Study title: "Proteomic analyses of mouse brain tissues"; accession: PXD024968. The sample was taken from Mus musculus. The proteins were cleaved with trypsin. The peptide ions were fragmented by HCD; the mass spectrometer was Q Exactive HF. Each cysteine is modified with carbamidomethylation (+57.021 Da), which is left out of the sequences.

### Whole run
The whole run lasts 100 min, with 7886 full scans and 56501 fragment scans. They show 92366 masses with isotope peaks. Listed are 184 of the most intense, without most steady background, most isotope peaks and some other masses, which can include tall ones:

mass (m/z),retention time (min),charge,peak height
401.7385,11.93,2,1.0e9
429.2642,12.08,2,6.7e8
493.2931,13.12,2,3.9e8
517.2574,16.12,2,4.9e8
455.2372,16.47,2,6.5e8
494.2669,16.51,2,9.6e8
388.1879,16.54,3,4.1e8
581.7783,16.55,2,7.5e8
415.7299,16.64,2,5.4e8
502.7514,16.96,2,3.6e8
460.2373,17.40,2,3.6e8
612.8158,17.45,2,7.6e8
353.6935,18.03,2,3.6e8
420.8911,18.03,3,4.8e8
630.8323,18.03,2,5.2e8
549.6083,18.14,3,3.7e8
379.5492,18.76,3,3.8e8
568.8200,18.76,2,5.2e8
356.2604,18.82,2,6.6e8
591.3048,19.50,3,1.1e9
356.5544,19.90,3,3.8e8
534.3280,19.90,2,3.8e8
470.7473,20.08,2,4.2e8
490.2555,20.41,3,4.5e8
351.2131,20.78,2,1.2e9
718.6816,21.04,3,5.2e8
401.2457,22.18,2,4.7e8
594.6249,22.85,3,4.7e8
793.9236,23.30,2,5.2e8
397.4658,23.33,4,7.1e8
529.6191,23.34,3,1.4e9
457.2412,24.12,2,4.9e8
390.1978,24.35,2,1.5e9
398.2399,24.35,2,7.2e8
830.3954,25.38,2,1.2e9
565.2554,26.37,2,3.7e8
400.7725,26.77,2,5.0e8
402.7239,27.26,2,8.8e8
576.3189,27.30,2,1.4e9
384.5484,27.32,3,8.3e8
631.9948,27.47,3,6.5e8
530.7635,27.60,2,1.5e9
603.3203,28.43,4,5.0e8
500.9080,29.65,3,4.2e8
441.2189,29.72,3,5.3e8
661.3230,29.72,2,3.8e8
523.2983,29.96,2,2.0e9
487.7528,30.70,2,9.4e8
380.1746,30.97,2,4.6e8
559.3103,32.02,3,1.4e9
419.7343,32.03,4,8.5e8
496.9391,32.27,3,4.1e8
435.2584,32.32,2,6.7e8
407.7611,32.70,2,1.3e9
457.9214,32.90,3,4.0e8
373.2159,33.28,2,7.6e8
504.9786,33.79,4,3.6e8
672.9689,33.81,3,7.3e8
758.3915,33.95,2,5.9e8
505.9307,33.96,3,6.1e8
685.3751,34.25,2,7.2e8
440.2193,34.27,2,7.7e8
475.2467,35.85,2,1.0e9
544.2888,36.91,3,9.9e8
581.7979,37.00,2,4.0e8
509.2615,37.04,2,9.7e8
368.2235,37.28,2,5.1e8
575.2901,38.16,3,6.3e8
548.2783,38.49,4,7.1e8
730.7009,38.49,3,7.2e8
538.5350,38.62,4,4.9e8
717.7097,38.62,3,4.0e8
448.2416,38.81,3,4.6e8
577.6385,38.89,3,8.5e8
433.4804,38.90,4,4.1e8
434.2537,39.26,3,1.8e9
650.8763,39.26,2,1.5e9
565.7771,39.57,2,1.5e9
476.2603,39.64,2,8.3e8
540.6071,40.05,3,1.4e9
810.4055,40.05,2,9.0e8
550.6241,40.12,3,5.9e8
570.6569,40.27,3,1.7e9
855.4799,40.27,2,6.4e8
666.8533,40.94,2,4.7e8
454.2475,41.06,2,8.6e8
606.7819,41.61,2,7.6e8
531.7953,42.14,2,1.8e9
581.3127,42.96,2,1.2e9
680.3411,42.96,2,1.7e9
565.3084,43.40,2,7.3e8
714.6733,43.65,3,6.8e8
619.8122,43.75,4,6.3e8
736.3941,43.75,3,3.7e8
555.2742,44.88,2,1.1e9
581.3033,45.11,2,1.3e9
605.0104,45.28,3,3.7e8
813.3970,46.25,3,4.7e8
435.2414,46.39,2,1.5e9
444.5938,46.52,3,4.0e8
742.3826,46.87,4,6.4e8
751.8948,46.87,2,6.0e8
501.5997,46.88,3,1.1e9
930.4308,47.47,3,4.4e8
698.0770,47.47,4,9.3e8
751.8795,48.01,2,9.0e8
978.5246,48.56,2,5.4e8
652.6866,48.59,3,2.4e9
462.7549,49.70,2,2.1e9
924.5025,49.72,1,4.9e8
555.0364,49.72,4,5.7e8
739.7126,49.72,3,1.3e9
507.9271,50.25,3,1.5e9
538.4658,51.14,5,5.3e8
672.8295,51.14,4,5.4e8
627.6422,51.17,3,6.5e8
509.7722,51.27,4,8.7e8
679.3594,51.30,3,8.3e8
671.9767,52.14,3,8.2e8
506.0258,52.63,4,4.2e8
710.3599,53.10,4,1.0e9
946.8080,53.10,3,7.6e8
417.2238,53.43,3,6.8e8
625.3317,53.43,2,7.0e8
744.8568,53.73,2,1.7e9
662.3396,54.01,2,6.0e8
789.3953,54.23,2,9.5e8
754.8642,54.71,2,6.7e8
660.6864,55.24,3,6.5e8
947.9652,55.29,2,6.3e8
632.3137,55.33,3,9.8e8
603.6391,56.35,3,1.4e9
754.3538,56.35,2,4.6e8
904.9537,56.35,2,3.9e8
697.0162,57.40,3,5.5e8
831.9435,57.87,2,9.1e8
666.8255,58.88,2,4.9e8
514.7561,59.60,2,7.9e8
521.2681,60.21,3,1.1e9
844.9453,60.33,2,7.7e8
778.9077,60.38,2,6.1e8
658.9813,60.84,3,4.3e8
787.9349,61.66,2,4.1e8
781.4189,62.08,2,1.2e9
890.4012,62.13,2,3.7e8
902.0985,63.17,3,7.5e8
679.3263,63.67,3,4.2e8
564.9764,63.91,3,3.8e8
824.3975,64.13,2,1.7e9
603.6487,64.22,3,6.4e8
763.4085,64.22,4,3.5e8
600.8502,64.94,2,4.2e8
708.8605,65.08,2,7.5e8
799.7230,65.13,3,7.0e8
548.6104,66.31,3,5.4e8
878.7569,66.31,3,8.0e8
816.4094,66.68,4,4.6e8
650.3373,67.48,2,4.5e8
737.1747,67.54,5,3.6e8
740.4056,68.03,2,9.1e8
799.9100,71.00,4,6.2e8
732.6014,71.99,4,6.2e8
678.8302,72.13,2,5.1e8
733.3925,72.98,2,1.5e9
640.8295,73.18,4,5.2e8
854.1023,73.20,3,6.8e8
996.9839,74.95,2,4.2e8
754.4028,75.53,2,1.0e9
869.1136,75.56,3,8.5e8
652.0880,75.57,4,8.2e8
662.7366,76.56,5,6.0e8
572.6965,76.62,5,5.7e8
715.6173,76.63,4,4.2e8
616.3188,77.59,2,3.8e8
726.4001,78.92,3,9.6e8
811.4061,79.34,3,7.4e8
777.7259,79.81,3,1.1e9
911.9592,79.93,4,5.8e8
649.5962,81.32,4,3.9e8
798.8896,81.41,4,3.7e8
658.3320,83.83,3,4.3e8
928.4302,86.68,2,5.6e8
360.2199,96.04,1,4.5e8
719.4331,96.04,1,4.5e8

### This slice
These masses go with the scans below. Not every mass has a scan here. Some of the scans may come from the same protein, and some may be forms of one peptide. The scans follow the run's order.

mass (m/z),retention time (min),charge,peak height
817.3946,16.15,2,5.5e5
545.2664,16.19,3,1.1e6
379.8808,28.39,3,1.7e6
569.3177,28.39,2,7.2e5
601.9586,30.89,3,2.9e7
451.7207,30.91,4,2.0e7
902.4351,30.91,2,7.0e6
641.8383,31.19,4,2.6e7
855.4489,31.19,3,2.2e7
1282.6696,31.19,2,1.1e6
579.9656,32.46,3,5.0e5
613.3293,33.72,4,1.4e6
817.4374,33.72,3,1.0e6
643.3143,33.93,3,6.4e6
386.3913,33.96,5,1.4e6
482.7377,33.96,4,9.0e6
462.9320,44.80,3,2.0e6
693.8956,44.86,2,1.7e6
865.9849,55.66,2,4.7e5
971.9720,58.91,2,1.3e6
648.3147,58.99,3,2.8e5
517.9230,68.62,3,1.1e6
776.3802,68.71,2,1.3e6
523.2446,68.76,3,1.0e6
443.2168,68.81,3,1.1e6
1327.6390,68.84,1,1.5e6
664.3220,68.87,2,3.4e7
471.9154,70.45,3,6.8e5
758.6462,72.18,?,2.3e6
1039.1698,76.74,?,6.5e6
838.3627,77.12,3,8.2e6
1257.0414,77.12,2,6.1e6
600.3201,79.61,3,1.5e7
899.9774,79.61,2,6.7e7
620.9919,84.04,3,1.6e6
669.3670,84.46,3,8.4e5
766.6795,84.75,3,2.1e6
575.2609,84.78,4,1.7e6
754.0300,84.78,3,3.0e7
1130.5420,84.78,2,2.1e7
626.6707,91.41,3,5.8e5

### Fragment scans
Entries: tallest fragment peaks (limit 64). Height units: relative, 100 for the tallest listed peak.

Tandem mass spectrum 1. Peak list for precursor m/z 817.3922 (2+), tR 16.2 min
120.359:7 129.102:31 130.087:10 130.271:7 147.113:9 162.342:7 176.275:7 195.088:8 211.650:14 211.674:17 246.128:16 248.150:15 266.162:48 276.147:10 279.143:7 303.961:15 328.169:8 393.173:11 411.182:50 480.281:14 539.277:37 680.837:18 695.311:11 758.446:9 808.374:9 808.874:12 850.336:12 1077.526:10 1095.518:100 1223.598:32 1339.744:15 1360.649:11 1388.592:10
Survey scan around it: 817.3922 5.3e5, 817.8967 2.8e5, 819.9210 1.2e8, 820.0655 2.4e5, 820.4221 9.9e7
Peak identities: y1 147.113; y4 480.281; y9 1095.518; y10 1223.598; y11 1360.649; y11^2+ 680.837; b3 411.182; b4 539.277; b11 1388.592; y1-18 129.102; y1-17 130.087; b3-18 393.173; a2 246.128; prec-18^2+ 808.374; prec-17^2+ 808.874; internal HK 266.162
Ranked matches: {"CIHKPTCQEYAVK": "firm, 99%"}

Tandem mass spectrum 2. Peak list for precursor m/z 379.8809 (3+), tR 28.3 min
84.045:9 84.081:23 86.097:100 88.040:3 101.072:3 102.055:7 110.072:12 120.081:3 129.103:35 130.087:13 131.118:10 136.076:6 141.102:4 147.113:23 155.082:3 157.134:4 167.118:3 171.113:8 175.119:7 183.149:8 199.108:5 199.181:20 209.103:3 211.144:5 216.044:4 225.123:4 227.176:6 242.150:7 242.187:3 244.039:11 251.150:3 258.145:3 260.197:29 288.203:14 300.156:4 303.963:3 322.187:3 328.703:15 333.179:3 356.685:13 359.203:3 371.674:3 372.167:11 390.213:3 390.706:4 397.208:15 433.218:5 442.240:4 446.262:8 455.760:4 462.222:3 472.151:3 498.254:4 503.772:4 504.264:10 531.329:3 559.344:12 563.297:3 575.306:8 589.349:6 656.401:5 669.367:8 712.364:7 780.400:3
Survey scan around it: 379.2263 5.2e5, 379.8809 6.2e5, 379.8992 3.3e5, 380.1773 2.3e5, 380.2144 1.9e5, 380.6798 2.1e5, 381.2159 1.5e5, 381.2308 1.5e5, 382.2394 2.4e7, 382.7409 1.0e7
Peak identities: y1 147.113; y3 333.179; y4 462.222; y5 575.306; y6 712.364; y6^2+ 356.685; b2 242.150; y1-18 129.103; y1-17 130.087; y2-18 258.145; y9-18^2+ 503.772; y9-17^2+ 504.264; b2-17 225.123; internal LEG 300.156; internal AIH 322.187; imm(E-18) 84.045; imm(K-17) 84.081; imm(L/I) 86.097; imm(Q) 101.072; imm(E) 102.055; imm(H) 110.072
Ranked matches: {"LQAIHLEGEK": "firm, 99%"}

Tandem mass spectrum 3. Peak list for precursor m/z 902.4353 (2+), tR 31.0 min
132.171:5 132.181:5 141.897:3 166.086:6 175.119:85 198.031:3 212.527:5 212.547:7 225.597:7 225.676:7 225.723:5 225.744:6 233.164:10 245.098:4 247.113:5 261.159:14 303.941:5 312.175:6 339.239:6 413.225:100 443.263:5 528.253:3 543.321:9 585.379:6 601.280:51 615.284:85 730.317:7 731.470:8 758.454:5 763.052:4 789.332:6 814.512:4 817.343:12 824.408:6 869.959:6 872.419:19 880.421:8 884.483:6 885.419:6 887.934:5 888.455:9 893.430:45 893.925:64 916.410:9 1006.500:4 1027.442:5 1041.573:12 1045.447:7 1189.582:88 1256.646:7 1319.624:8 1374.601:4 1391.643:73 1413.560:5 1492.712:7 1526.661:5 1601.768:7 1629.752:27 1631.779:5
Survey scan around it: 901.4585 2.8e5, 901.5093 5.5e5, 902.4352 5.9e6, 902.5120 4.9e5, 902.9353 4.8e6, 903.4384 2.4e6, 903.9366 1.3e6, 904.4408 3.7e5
Peak identities: y1 175.119; y2 312.175; y3 413.225; y4 528.253; y5 615.284; y6 730.317; y7 817.343; y8 916.410; y9 1045.447; y10^2+ 601.280; b2 261.159; b7 888.455; b10 1189.582; b12 1391.643; b14 1629.752; y9-18 1027.442; a2 233.164; prec-18^2+ 893.430; prec-17^2+ 893.925
Ranked matches: {"FIINDREVSDSDTHR": "firm, 99%"}

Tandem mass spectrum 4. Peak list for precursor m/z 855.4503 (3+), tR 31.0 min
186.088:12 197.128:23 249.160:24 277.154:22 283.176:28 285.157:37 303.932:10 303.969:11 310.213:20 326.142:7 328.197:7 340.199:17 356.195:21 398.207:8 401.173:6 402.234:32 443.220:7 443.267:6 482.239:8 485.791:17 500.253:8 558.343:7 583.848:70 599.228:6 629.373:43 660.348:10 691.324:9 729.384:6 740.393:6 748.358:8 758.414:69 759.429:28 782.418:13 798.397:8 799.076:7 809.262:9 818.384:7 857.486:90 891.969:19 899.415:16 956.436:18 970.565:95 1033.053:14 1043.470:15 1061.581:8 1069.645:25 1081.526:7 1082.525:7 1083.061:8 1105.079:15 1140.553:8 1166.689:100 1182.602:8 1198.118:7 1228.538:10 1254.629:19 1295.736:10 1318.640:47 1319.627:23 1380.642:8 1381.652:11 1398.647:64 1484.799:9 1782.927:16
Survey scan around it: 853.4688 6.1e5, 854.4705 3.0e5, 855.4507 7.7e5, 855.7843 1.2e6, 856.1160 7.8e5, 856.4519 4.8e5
Peak identities: y4 402.234; y5 558.343; y6 629.373; y7 758.414; y8 857.486; y9 970.565; y9^2+ 485.791; y10 1069.645; y11 1166.689; y11^2+ 583.848; y12 1295.736; y17 1782.927; y17^2+ 891.969; y20^2+ 1033.053; y21^2+ 1061.581; y22^2+ 1105.079; b3 285.157; b4 356.195; b5 443.220; b6 500.253; b9 782.418; b12 1081.526; b15 1398.647; b16^2+ 748.358; y7-18 740.393; b6-18 482.239; b15-18 1380.642; b15-17^2+ 691.324; a4 328.197; internal NA 186.088; internal PV 197.128; internal PGK 283.176; internal PVL 310.213; internal GPGK 340.199; b12 isotope 1082.525; b15-18 isotope 1381.652
Ranked matches: {"AVNASGPGKPSDTSEPVLVEARPGTK": "firm, 99%"}

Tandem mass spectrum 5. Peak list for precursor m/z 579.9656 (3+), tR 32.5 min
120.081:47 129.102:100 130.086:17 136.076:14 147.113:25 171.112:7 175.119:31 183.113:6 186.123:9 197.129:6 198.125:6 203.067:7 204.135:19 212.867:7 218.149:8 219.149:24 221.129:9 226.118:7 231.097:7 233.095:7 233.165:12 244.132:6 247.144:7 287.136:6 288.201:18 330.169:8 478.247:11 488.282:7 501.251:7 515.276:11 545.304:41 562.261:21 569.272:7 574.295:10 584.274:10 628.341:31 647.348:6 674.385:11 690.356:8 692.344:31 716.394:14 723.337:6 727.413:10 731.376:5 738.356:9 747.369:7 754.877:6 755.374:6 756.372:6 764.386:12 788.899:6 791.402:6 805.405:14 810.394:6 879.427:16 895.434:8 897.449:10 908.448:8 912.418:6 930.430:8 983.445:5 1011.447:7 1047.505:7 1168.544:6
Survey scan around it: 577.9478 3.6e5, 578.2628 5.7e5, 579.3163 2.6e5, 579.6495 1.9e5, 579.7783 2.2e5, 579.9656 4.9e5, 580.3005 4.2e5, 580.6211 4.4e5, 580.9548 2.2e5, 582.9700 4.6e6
Peak identities: y1 147.113; y2 204.135; y5 488.282; y7 764.386; y8 879.427; y10^2+ 584.274; y12^2+ 690.356; y13^2+ 754.877; y14^2+ 805.405; b6 731.376; y1-18 129.102; y1-17 130.086; y2-18 186.123; y7-17 747.369; prec-17^3+ 574.295; internal TEV 330.169; imm(F) 120.081; y13^2+ isotope 755.374
Ranked matches: {"KTEVLCKDFENGIGK": "firm, 99%"}

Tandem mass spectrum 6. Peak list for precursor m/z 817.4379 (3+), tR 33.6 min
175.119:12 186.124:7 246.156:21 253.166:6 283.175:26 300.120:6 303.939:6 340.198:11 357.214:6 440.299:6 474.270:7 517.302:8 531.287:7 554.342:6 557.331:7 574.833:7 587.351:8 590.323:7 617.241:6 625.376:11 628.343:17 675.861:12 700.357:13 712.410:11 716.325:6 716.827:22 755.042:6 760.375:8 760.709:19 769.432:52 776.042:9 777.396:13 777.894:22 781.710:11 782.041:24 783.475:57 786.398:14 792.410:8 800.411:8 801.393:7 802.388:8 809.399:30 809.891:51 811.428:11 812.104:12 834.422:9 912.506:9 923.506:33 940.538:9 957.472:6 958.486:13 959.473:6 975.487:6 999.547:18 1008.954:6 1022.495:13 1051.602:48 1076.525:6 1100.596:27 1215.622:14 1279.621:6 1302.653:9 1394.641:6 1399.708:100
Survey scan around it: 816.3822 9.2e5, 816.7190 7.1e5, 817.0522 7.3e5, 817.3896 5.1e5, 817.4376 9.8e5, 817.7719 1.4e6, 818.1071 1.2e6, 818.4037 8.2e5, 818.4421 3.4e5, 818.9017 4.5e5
Peak identities: y1 175.119; y2 246.156; y4 474.270; y5 587.351; y7 783.475; y9 999.547; y10 1100.596; y11 1215.622; y12 1302.653; y13 1399.708; y13^2+ 700.357; b4 440.299; b5 554.342; b6 625.376; b7 712.410; b8 769.432; b10 923.506; b11 1051.602; b12^2+ 574.833; b14^2+ 675.861; b17^2+ 834.422; b2-17 253.166; b11-18^2+ 517.302; prec-18^3+ 811.428; internal GK 186.124; internal PGK 283.175; internal PSD 300.120; internal GPGK 340.198; internal PSDTSE 617.241
Ranked matches: {"IRAVNASGPGKPSDTSEPVLVEAR": "firm, 99%"}

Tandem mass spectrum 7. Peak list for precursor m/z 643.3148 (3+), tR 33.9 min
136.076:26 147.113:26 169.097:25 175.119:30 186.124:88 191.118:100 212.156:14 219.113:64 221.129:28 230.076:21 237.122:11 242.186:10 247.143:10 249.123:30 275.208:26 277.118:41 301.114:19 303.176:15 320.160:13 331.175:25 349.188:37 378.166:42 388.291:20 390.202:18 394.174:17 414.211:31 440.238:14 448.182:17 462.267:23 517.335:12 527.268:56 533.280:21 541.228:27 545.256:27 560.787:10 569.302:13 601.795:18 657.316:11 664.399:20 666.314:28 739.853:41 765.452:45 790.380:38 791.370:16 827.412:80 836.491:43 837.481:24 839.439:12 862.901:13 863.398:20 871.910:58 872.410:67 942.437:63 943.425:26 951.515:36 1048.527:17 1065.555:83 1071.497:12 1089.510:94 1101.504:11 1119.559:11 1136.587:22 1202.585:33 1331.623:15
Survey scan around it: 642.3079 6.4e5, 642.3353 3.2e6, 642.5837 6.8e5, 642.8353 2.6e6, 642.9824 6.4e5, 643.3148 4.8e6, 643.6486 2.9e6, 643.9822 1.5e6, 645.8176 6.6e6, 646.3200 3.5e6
Peak identities: y1 175.119; y2 303.176; y3 440.238; y4 527.268; y7 827.412; y7^2+ 414.211; y8 942.437; y9 1089.510; y9^2+ 545.256; y10 1202.585; y10^2+ 601.795; y11 1331.623; y11^2+ 666.314; y12^2+ 739.853; y13^2+ 790.380; y14^2+ 871.910; b2 186.124; b3 349.188; b7 839.439; b9 1101.504; y9-18 1071.497; y11-18^2+ 657.316; y14-18^2+ 862.901; y14-17^2+ 863.398; b2-17 169.097; b3-18 331.175; internal TF-28 221.129; internal TF 249.123; internal FE 277.118; internal TFE 378.166; internal FEI 390.202; internal YTFE 541.228; imm(Y) 136.076; y14^2+ isotope 872.410
Ranked matches: {"GKYTFEIFDGKDSHQR": "firm, 99%"}

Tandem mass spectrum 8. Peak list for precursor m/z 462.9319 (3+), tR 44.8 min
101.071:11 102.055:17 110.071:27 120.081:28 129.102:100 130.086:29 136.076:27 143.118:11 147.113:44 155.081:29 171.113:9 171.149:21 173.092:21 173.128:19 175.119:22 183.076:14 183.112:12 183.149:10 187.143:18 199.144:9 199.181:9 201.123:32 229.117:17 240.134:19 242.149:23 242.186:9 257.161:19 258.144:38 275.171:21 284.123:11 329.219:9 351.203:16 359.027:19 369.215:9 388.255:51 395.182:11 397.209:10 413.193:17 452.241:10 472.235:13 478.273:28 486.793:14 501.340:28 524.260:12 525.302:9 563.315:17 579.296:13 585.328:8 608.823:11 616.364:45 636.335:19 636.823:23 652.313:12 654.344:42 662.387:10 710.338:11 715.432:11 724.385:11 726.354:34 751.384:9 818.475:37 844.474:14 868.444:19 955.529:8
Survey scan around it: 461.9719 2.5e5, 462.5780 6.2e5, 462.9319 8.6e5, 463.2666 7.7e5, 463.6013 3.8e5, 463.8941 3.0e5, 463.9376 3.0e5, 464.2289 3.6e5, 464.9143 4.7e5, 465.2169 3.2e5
Peak identities: y1 147.113; y2 275.171; y3 388.255; y4 501.340; y5 616.364; y6 715.432; y7 844.474; y8^2+ 486.793; y1-18 129.102; y1-17 130.086; y2-18 257.161; y2-17 258.144; y8-17^2+ 478.273; b2-18 183.076; b3-18 284.123; b4-18 397.209; b5-18 525.302; b6-18 654.344; b8-18 868.444; a1 102.055; a2 173.092; internal KEVD 472.235; imm(Q) 101.071
Ranked matches: {"EATLKEVDILQK": "firm, 99%"}
Likely interfering peptide: IDAMHGVVGPYVK (3+), giving b2 229.117; y5 563.315; y6 662.387; y8 818.475; y9 955.529

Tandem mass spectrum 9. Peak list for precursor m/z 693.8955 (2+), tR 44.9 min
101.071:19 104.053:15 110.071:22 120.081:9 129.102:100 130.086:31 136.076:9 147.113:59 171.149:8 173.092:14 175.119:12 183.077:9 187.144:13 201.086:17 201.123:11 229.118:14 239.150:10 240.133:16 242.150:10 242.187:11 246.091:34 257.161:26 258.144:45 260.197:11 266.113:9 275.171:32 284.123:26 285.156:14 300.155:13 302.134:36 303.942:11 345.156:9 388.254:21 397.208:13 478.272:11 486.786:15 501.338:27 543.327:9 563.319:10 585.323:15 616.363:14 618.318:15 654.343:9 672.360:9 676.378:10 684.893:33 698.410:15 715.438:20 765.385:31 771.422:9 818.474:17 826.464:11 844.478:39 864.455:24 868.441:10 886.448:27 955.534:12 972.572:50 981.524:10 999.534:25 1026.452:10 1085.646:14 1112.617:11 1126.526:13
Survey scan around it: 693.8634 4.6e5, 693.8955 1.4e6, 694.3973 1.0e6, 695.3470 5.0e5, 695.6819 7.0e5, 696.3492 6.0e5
Same neutral mass as scan 8, in a different charge state and at about the same time. Recurring here: that scan's y1, y2, y3, y4, y5, y6, y7 and y8^2+.
Peak identities: y1 147.113; y2 275.171; y3 388.254; y4 501.338; y5 616.363; y6 715.438; y7 844.478; y8 972.572; y8^2+ 486.786; y9 1085.646; y9^2+ 543.327; b2 201.086; b3 302.134; b6 672.360; b7 771.422; b8 886.448; b9 999.534; b10 1112.617; y1-18 129.102; y1-17 130.086; y2-18 257.161; y2-17 258.144; y6-17 698.410; y7-18 826.464; y8-17 955.534; y8-17^2+ 478.272; b2-18 183.077; b3-18 284.123; b4-18 397.208; b6-18 654.343; b8-18 868.441; b9-18 981.524; a2 173.092; prec-18^2+ 684.893; internal EV-28 201.123; internal EV 229.118; internal LQ 242.150; internal LK 242.187; imm(Q) 101.071
Ranked matches: {"EATLKEVDILQK": "firm, 99%"}

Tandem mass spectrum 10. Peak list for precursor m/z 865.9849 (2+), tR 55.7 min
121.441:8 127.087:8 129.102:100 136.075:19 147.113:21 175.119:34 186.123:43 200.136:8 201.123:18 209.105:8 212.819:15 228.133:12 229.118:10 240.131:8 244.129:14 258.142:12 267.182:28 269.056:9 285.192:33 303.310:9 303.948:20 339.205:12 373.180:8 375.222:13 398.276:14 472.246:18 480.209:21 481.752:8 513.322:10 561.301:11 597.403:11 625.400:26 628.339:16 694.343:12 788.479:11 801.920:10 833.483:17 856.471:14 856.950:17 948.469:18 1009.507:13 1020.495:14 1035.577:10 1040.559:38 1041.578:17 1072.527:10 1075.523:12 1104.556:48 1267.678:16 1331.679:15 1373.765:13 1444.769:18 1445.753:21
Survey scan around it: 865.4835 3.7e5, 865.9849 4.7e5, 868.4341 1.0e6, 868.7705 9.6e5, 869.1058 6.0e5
Peak identities: y1 147.113; y4 480.209; y6 694.343; y10 1104.556; y13 1331.679; y14 1444.769; b2 186.123; b3 285.192; b4 398.276; b7 625.400; y1-18 129.102; y10-64 1040.559; b3-18 267.182; a7 597.403; prec-17^2+ 856.471; internal IGG 228.133
Ranked matches: {"GKVIGGLPDVVTIM[+15.9949]EGK via the M+2 peak": "good, 90%"}

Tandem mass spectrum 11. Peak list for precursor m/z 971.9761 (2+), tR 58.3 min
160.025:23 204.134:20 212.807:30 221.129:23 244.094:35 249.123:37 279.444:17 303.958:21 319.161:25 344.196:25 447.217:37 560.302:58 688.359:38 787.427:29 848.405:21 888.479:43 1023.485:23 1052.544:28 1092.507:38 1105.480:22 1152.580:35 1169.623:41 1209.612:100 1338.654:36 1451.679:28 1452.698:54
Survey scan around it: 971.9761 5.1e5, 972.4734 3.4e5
Peak identities: y2 204.134; y3 319.161; y4 447.217; y5 560.302; y6 688.359; y7 787.427; y8 888.479; y10 1152.580; y11 1209.612; y12 1338.654; y13 1452.698; b2 249.123; b3-18 344.196; a2 221.129; internal EN 244.094
Ranked matches: {"FTIENEGTYTVQIQDGK": "firm, 99%"}

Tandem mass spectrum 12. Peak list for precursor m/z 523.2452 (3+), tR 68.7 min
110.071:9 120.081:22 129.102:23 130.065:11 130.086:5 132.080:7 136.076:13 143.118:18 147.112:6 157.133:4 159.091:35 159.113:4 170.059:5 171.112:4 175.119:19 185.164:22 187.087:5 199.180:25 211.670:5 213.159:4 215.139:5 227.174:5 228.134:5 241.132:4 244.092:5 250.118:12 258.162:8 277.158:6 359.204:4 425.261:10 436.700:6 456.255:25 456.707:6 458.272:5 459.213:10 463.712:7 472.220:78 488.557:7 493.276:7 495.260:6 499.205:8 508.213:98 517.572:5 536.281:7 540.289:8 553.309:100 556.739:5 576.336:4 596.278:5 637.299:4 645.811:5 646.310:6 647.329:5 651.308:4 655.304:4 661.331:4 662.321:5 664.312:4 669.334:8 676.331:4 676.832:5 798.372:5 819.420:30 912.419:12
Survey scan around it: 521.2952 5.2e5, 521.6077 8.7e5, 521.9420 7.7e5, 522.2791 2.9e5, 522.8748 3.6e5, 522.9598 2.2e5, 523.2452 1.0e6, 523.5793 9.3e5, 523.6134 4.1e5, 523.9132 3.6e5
Peak identities: y1 175.119; y3 359.204; y4 456.255; y5 553.309; y5^2+ 277.158; y10^2+ 596.278; y11^2+ 645.811; y5-17 536.281; y11-17^2+ 637.299; a2 250.118; prec-17^3+ 517.572; imm(Y) 136.076; imm(W) 159.091; y11^2+ isotope 646.310
Ranked matches: {"NYVVLSWDPPSPR, carrying a calcium ion in place of two protons (+37.947 Da) at an undetermined site": "good, 90%"}

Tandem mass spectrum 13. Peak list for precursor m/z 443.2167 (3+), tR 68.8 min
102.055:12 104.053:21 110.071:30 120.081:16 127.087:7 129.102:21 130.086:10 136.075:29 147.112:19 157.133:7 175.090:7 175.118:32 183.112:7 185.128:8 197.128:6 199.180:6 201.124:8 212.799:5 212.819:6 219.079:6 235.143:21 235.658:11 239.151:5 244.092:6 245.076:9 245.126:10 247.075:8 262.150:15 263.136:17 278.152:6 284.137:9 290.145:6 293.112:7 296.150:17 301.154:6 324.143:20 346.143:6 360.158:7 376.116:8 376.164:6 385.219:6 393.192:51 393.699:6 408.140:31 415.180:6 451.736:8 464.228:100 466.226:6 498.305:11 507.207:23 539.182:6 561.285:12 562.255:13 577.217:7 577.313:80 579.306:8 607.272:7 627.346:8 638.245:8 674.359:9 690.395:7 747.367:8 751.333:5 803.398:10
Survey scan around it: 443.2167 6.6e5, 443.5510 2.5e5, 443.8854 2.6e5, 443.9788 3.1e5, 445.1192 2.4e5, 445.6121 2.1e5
Peak identities: y1 175.118; y2 262.150; y3 393.192; y4 464.228; y5 577.313; y6 690.395; b2 263.136; b4 507.207; b5 638.245; b6 751.333; y3-17 376.164; b2-18 245.126; a2 235.143; internal LA-28 157.133; internal LA 185.128; internal MS 219.079; internal ED 245.076; internal DM 247.075; internal YE 293.112; internal DMI 360.158; internal EDM 376.116; internal YED 408.140; internal YEDM 539.182; imm(E) 102.055; imm(M) 104.053; imm(Y) 136.075
Ranked matches: {"VYEDMILAMSR": "firm, 99%"}

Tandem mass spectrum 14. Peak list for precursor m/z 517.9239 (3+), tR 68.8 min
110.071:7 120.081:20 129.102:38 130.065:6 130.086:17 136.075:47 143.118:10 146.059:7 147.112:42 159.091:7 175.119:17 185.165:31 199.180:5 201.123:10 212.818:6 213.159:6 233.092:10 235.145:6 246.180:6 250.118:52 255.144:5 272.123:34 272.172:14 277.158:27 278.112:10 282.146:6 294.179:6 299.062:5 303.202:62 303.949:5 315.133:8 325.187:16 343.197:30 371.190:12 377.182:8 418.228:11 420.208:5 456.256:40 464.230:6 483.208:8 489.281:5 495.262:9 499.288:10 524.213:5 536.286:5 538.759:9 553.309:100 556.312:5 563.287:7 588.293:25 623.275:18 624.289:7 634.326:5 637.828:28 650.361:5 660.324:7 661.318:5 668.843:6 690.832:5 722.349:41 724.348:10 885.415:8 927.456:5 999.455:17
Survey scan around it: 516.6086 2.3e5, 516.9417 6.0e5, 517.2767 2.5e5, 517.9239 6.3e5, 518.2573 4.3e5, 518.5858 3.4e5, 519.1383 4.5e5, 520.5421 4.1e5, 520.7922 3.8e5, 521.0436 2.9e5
Relative to scan 12, the neutral mass is about 15.96 Da lighter. Recurring here: scan 12's y1, y4, y5 and y5^2+. Shifted by that mass, divided by the ion's charge: scan 12's y10^2+ to 588.293, y11^2+ to 637.828.
Peak identities: y1 175.119; y2 272.172; y4 456.256; y5 553.309; y5^2+ 277.158; y9^2+ 538.759; y10^2+ 588.293; y11^2+ 637.828; b2 278.112; b3 377.182; b8 999.455; y2-17 255.144; y5-17 536.286; a2 250.118; internal VL-28 185.165; internal LS 201.123; internal VL 213.159; internal PPS 282.146; internal LSWD[+21.9819] 524.213; imm(Y) 136.075; imm(W) 159.091
Ranked matches: {"NYVVLSWDPPSPR plus a sodium ion in place of a proton (+21.982 Da), site not determined": "good, 90%"}

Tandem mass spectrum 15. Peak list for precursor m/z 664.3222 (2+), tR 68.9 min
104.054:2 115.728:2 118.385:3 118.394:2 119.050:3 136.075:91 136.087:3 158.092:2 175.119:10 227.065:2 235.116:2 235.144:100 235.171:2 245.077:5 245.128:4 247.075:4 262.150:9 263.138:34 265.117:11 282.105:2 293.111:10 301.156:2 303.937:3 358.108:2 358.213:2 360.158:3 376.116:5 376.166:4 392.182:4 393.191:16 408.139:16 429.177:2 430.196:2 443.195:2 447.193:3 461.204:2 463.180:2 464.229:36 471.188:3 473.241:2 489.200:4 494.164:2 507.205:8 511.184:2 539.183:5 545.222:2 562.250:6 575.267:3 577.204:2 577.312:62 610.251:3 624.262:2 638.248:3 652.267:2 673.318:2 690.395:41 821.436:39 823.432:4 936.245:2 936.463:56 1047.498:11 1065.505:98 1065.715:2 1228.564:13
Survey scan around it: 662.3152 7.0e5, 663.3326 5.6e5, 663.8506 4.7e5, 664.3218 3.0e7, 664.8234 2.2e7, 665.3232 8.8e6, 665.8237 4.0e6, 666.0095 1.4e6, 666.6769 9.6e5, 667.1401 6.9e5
The same neutral mass as scan 13, at another charge and at about the same time. The peaks in common include that scan's b4, b5, y1, y2, y3, y4, y5 and y6.
Peak identities: y1 175.119; y2 262.150; y3 393.191; y4 464.229; y5 577.312; y6 690.395; y7 821.436; y8 936.463; y9 1065.505; y10 1228.564; b2 263.138; b3 392.182; b4 507.205; b5 638.248; y1-17 158.092; y3-17 376.166; y9-18 1047.498; b2-18 245.128; b4-18 489.200; a2 235.144; a5 610.251; internal ED-18 227.065; internal ED 245.077; internal DM 247.075; internal YE-28 265.117; internal YE 293.111; internal EDM-18 358.108; internal MIL 358.213; internal DMI 360.158; internal EDM 376.116; internal YED 408.139; internal DMIL 473.241; internal YEDM 539.183; imm(M) 104.054; imm(Y) 136.075
Ranked matches: {"VYEDMILAMSR": "firm, 99%"}

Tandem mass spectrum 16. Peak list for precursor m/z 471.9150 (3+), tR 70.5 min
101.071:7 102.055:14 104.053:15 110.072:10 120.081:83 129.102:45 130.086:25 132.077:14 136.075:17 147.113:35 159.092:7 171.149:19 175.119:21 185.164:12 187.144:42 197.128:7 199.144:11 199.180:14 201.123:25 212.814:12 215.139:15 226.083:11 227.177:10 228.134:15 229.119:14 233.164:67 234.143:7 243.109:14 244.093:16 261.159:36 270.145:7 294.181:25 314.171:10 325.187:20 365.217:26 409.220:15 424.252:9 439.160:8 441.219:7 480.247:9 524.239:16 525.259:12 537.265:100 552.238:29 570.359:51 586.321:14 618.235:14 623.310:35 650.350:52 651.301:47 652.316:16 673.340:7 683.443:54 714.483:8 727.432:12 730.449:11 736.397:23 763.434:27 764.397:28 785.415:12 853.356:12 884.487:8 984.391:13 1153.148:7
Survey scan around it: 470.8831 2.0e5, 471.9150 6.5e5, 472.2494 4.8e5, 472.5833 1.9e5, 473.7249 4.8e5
Peak identities: none made
Ranked matches: not identified

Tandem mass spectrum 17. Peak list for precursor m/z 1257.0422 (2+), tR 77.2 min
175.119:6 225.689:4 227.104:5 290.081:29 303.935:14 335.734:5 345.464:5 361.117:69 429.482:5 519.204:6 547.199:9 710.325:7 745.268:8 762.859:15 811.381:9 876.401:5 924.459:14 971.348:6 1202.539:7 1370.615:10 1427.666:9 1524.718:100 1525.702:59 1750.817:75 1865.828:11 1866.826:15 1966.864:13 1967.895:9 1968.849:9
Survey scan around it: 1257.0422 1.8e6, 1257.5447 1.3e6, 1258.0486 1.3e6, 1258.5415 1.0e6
Peak identities: y1 175.119; y5 710.325; y6 811.381; y7 924.459; y9 1202.539; y11 1370.615; y12 1427.666; y13 1524.718; y13^2+ 762.859; y15 1750.817; y16 1865.828; y17 1966.864; b2 290.081; b3 361.117; b4 547.199; b6-18 745.268; b8-18 971.348; a4 519.204; internal PE 227.104; y16 isotope 1866.826
Ranked matches: {"CEAWTDPEPGPAYDLTFCEVR": "firm, 99%"}

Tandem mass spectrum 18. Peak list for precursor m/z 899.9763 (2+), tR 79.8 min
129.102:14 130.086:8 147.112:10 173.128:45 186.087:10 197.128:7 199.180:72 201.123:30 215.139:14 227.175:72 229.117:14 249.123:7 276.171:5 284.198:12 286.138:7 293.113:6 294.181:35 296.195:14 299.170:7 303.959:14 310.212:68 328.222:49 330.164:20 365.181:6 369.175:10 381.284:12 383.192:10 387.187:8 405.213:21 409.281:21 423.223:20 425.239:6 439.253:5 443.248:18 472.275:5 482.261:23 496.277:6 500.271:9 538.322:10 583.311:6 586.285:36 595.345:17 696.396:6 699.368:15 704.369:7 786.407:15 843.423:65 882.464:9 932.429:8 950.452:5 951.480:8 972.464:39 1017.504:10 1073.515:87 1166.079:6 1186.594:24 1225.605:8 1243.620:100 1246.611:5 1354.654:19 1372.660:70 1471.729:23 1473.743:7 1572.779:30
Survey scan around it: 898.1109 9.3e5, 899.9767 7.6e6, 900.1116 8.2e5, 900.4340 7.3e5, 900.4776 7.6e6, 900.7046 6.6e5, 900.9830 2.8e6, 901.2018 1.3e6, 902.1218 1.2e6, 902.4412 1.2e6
Peak identities: y1 147.112; y2 294.181; y3 423.223; y4 586.285; y5 699.368; y6 786.407; y7 843.423; y8 972.464; y9 1073.515; y10 1186.594; y11 1243.620; y12 1372.660; y13 1471.729; y14 1572.779; b2 227.175; b3 328.222; y1-18 129.102; y1-17 130.086; y2-18 276.171; y3-18 405.213; y11-18 1225.605; y12-18 1354.654; b3-18 310.212; b4-18 409.281; b5-18 538.322; b6-18 595.345; a2 199.180; internal TV-28 173.128; internal LT-18 197.128; internal TV 201.123; internal LT 215.139; internal VE 229.117; internal VEG 286.138; internal YE 293.113; internal TVE 330.164; internal TVEG 387.187; internal LTVE 443.248
Ranked matches: {"ILTVEGLTEGSLYEFK": "firm, 99%"}

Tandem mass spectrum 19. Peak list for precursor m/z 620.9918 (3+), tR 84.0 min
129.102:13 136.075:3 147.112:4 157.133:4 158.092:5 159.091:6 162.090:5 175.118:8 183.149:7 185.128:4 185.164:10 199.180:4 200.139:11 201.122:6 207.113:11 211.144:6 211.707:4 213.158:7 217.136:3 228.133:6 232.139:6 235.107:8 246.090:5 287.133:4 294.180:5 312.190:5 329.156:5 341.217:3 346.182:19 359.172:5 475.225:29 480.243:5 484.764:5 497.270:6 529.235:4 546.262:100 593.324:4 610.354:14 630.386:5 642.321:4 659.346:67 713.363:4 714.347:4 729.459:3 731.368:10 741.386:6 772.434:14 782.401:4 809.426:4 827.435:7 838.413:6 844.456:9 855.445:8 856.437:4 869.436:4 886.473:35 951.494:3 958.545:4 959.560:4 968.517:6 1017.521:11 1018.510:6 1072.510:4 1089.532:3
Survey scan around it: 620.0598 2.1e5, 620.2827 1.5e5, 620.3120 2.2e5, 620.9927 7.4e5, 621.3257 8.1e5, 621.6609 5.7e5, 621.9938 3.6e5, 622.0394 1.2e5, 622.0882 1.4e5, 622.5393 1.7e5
Peak identities: y1 175.118; y2 232.139; y3 346.182; y4 475.225; y5 546.262; y6 659.346; y7 772.434; y8 886.473; y9 1017.521; b2 235.107; b7 731.368; b8 844.456; b10 1089.532; y1-17 158.092; y3-17 329.156; y5-17 529.235; y6-17 642.321; y8-17 869.436; b7-18 713.363; b7-17 714.347; b8-17 827.435; b10-17 1072.510; a2 207.113; internal LA-28 157.133; internal PL-28 183.149; internal LA 185.128; internal NL-28 200.139; internal PL 211.144; internal NL 228.133; internal MN 246.090; internal TAN 287.133; internal PLT-18 294.180; internal PLT 312.190; internal NLL 341.217; internal NLM 359.172; internal PLTAN 497.270; internal PLTANL 610.354
Ranked matches: {"FSPLTANLMNLLAENGR": "firm, 99%"}

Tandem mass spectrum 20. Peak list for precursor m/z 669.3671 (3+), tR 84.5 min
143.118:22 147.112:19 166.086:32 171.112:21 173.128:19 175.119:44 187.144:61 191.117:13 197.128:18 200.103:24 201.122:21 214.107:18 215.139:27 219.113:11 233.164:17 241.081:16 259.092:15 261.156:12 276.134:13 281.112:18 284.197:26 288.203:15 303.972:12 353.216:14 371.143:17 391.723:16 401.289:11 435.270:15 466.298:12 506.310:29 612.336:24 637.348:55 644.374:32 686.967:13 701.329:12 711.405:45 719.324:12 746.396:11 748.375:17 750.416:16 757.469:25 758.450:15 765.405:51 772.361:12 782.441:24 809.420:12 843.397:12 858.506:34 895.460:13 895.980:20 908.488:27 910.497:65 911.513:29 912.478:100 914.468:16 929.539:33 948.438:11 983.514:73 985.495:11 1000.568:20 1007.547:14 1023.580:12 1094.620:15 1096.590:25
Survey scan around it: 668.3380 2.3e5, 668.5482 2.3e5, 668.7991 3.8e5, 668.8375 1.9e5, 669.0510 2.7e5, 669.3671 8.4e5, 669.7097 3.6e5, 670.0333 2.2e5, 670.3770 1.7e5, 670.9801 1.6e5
Peak identities: y1 175.119; y2 288.203; y3 435.270; y4 506.310; y5 637.348; y6 765.405; y7 912.478; y8 983.514; y9 1096.590; b6 612.336; b7 711.405; b8 782.441; b8^2+ 391.723; b9 910.497; b10 1023.580; b11 1094.620; y6-17 748.375; y7-17 895.460; internal AV-28 143.118; internal AV 171.112; internal LS-28 173.128; internal AF-28 191.117; internal AQ 200.103; internal LS 201.122; internal AF 219.113; internal FQ 276.134
Ranked matches: {"KLSPDAVAQLAFQMAFLR": "firm, 99%"}

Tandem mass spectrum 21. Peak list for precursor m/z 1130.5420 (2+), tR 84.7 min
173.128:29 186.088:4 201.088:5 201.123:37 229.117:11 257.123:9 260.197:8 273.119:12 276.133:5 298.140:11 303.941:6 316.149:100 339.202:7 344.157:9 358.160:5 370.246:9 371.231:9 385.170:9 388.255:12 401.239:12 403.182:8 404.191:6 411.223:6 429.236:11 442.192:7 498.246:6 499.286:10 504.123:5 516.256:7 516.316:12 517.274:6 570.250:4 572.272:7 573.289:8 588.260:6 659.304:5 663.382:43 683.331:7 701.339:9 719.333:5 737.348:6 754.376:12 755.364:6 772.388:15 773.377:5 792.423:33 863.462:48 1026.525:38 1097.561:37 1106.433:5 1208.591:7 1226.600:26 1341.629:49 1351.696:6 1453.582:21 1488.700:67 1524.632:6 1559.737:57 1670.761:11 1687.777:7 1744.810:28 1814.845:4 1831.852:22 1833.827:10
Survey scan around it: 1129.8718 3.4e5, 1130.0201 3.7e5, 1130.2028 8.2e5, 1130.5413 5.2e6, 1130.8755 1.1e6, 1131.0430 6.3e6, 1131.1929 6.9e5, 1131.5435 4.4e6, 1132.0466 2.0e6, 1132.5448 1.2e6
Peak identities: y2 260.197; y3 388.255; y4 516.316; y5 663.382; y6 792.423; y7 863.462; y8 1026.525; y9 1097.561; y10 1226.600; y11 1341.629; y12 1488.700; y13 1559.737; y14 1687.777; y15 1744.810; y16 1831.852; b2 201.123; b3 316.149; b4 429.236; b6 573.289; b7 701.339; b8 772.388; y3-18 370.246; y3-17 371.231; y4-17 499.286; y10-18 1208.591; y14-17 1670.761; y16-17 1814.845; b3-18 298.140; b4-18 411.223; b7-18 683.331; b8-18 754.376; b8-17 755.364; a2 173.128; a4 401.239; internal GQ 186.088; internal EA 201.088; internal LD 229.117; internal QQ 257.123; internal SGQ 273.119; internal FQ 276.133; internal SGQA 344.157; internal FQQ 404.191; internal FQQL 517.274
Ranked matches: {"SLDLSGQAFDEAYAEFQQLK": "firm, 99%"}

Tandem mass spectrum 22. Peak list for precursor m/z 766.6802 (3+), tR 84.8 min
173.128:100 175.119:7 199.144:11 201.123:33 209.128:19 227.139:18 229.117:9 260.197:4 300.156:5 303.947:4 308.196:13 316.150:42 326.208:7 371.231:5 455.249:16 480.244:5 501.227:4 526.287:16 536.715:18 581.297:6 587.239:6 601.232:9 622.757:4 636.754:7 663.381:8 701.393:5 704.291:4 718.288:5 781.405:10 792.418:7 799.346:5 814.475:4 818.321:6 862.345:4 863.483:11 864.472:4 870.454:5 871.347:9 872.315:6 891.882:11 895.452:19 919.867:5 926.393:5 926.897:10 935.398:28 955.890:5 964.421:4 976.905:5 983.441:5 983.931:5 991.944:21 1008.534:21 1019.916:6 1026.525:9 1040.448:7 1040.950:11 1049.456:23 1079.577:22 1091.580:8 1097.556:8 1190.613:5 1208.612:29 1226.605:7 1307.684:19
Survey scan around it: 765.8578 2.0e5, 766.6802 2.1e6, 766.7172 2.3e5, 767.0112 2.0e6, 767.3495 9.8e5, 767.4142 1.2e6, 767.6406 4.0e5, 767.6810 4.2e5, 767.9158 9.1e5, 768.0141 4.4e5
Compared with scan 21, the neutral mass is about 37.95 Da heavier. The peaks in common include scan 21's b2, b3, y2, y5, y6, y8, y9 and y10.
Peak identities: y2 260.197; y5 663.381; y6 792.418; y8 1026.525; y9 1097.556; y10 1226.605; y13^2+ 799.346; y15^2+ 891.882; y16^2+ 935.398; y17^2+ 991.944; y18^2+ 1049.456; b2 201.123; b3 316.150; y3-17 371.231; y10-18 1208.612; y16-18^2+ 926.393; y16-17^2+ 926.897; y17-17^2+ 983.441; y18-18^2+ 1040.448; y18-17^2+ 1040.950; a2 173.128; internal LD 229.117
Ranked matches: {"SLDLSGQAFDEAYAEFQQLK with a potassium ion in place of a proton (+37.956 Da); the site is not settled": "good, 90%"}

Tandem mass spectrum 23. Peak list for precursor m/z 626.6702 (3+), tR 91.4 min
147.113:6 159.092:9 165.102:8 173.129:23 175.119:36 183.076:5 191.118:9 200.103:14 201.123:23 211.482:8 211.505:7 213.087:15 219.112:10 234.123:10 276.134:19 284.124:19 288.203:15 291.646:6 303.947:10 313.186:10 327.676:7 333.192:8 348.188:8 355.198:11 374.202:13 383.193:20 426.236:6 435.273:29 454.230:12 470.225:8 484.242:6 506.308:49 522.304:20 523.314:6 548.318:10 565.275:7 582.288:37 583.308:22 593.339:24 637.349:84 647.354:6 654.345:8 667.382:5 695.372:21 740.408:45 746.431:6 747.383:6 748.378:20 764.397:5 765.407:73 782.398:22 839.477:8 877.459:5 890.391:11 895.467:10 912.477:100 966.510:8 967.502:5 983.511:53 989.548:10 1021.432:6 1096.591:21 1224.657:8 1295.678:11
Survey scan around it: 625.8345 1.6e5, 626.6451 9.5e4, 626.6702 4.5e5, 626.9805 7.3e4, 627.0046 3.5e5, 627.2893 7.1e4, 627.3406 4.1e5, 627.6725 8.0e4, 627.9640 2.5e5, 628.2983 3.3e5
Against scan 20, this peptide measures about 128.09 Da lighter. The peaks in common include that scan's y2, y3, y4, y5, y6, y7, y8 and y9. Shifted by that mass: scan 20's b6 to 484.242 (b5 here), b7 to 583.308 (b6 here), b8 to 654.345 (b7 here), b9 to 782.398 (b8 here).
Peak identities: y1 175.119; y2 288.203; y3 435.273; y4 506.308; y5 637.349; y6 765.407; y7 912.477; y8 983.511; y9 1096.591; y10 1224.657; y11 1295.678; b2 201.123; b5 484.242; b6 583.308; b7 654.345; b8 782.398; y6-17 748.378; b8-18 764.397; a2 173.129; internal AF-28 191.118; internal AQ 200.103; internal PD 213.087; internal AF 219.112; internal FQ 276.134; internal PDA 284.124; internal AQL 313.186; internal PDAV 383.193; internal PDAVA 454.230; internal PDAVAQ 582.288
Ranked matches: {"LSPDAVAQLAFQMAFLR": "firm, 99%"}

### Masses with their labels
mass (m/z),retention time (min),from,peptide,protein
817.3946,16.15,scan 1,CIHKPTCQEYAVK,Phkg1
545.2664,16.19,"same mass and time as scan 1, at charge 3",CIHKPTCQEYAVK,Phkg1
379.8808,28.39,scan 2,LQAIHLEGEK,Myom2
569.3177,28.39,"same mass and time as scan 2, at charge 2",LQAIHLEGEK,Myom2
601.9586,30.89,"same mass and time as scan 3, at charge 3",FIINDREVSDSDTHR,Myom2
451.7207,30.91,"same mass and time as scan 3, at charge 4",FIINDREVSDSDTHR,Myom2
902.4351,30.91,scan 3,FIINDREVSDSDTHR,Myom2
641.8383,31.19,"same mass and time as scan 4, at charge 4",AVNASGPGKPSDTSEPVLVEARPGTK,Myom2
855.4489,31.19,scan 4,AVNASGPGKPSDTSEPVLVEARPGTK,Myom2
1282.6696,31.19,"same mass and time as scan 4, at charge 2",AVNASGPGKPSDTSEPVLVEARPGTK,Myom2
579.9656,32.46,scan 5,KTEVLCKDFENGIGK,Cpt2
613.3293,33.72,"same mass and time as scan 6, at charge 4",IRAVNASGPGKPSDTSEPVLVEAR,Myom2
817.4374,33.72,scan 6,IRAVNASGPGKPSDTSEPVLVEAR,Myom2
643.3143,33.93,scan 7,GKYTFEIFDGKDSHQR,Myom2
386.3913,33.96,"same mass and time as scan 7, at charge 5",GKYTFEIFDGKDSHQR,Myom2
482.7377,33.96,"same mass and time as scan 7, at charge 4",GKYTFEIFDGKDSHQR,Myom2
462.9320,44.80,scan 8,EATLKEVDILQK,Phkg1
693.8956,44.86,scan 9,EATLKEVDILQK,Phkg1
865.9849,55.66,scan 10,GKVIGGLPDVVTIM[+15.9949]EGK via the M+2 peak,Myom2
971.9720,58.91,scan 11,FTIENEGTYTVQIQDGK,Myom2
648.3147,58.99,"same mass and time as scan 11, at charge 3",FTIENEGTYTVQIQDGK,Myom2
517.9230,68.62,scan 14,"NYVVLSWDPPSPR, carrying a sodium ion in place of a proton (+21.982 Da) at an undetermined site",Myom2
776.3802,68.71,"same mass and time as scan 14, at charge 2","NYVVLSWDPPSPR and a sodium ion in place of a proton (+21.982 Da), position not fixed by the fragments",Myom2
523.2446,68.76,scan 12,"NYVVLSWDPPSPR and a calcium ion in place of two protons (+37.947 Da), position not fixed by the fragments",Myom2
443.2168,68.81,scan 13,VYEDMILAMSR,Myom2
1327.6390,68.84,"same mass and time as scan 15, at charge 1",VYEDMILAMSR,Myom2
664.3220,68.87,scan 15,VYEDMILAMSR,Myom2
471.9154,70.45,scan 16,no label,-
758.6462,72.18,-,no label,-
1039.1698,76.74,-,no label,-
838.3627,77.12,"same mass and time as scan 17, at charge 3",CEAWTDPEPGPAYDLTFCEVR,Myom2
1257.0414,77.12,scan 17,CEAWTDPEPGPAYDLTFCEVR,Myom2
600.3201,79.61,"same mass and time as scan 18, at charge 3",ILTVEGLTEGSLYEFK,Myom2
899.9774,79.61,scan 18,ILTVEGLTEGSLYEFK,Myom2
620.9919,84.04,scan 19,FSPLTANLMNLLAENGR,Atp5po
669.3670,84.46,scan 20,KLSPDAVAQLAFQMAFLR,Cpt2
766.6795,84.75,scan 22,"SLDLSGQAFDEAYAEFQQLK and a potassium ion in place of a proton (+37.956 Da), position not fixed by the fragments",Myom2
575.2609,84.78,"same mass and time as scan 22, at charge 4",SLDLSGQAFDEAYAEFQQLK with a potassium ion in place of a proton (+37.956 Da); the site is not settled,Myom2
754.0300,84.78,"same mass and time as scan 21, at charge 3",SLDLSGQAFDEAYAEFQQLK,Myom2
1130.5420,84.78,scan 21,SLDLSGQAFDEAYAEFQQLK,Myom2
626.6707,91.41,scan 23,LSPDAVAQLAFQMAFLR,Cpt2

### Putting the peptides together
- Scans 1, 8 and 9: 2 peptides of Phosphorylase b kinase gamma catalytic chain, skeletal muscle/heart isoform (Phkg1, P07934). These scans cover residues 37-49 and 69-80 of its 388 residues.
- Scans 2, 3, 4, 6, 7, 10, 11, 12, 13, 14, 15, 17, 18, 21 and 22: 12 peptides of Myomesin 2 (Myom2, Q14BI5). These scans cover residues 486-495, 525-537, 769-784, 805-825, 887-914, 1049-1063, 1080-1096, 1219-1229, 1299-1334 and 1344-1360 of its 1463 residues.
- Scans 5, 20 and 23: 3 peptides of Carnitine O-palmitoyltransferase 2, mitochondrial (Cpt2, P52825). These scans cover residues 79-93 and 460-477 of its 658 residues.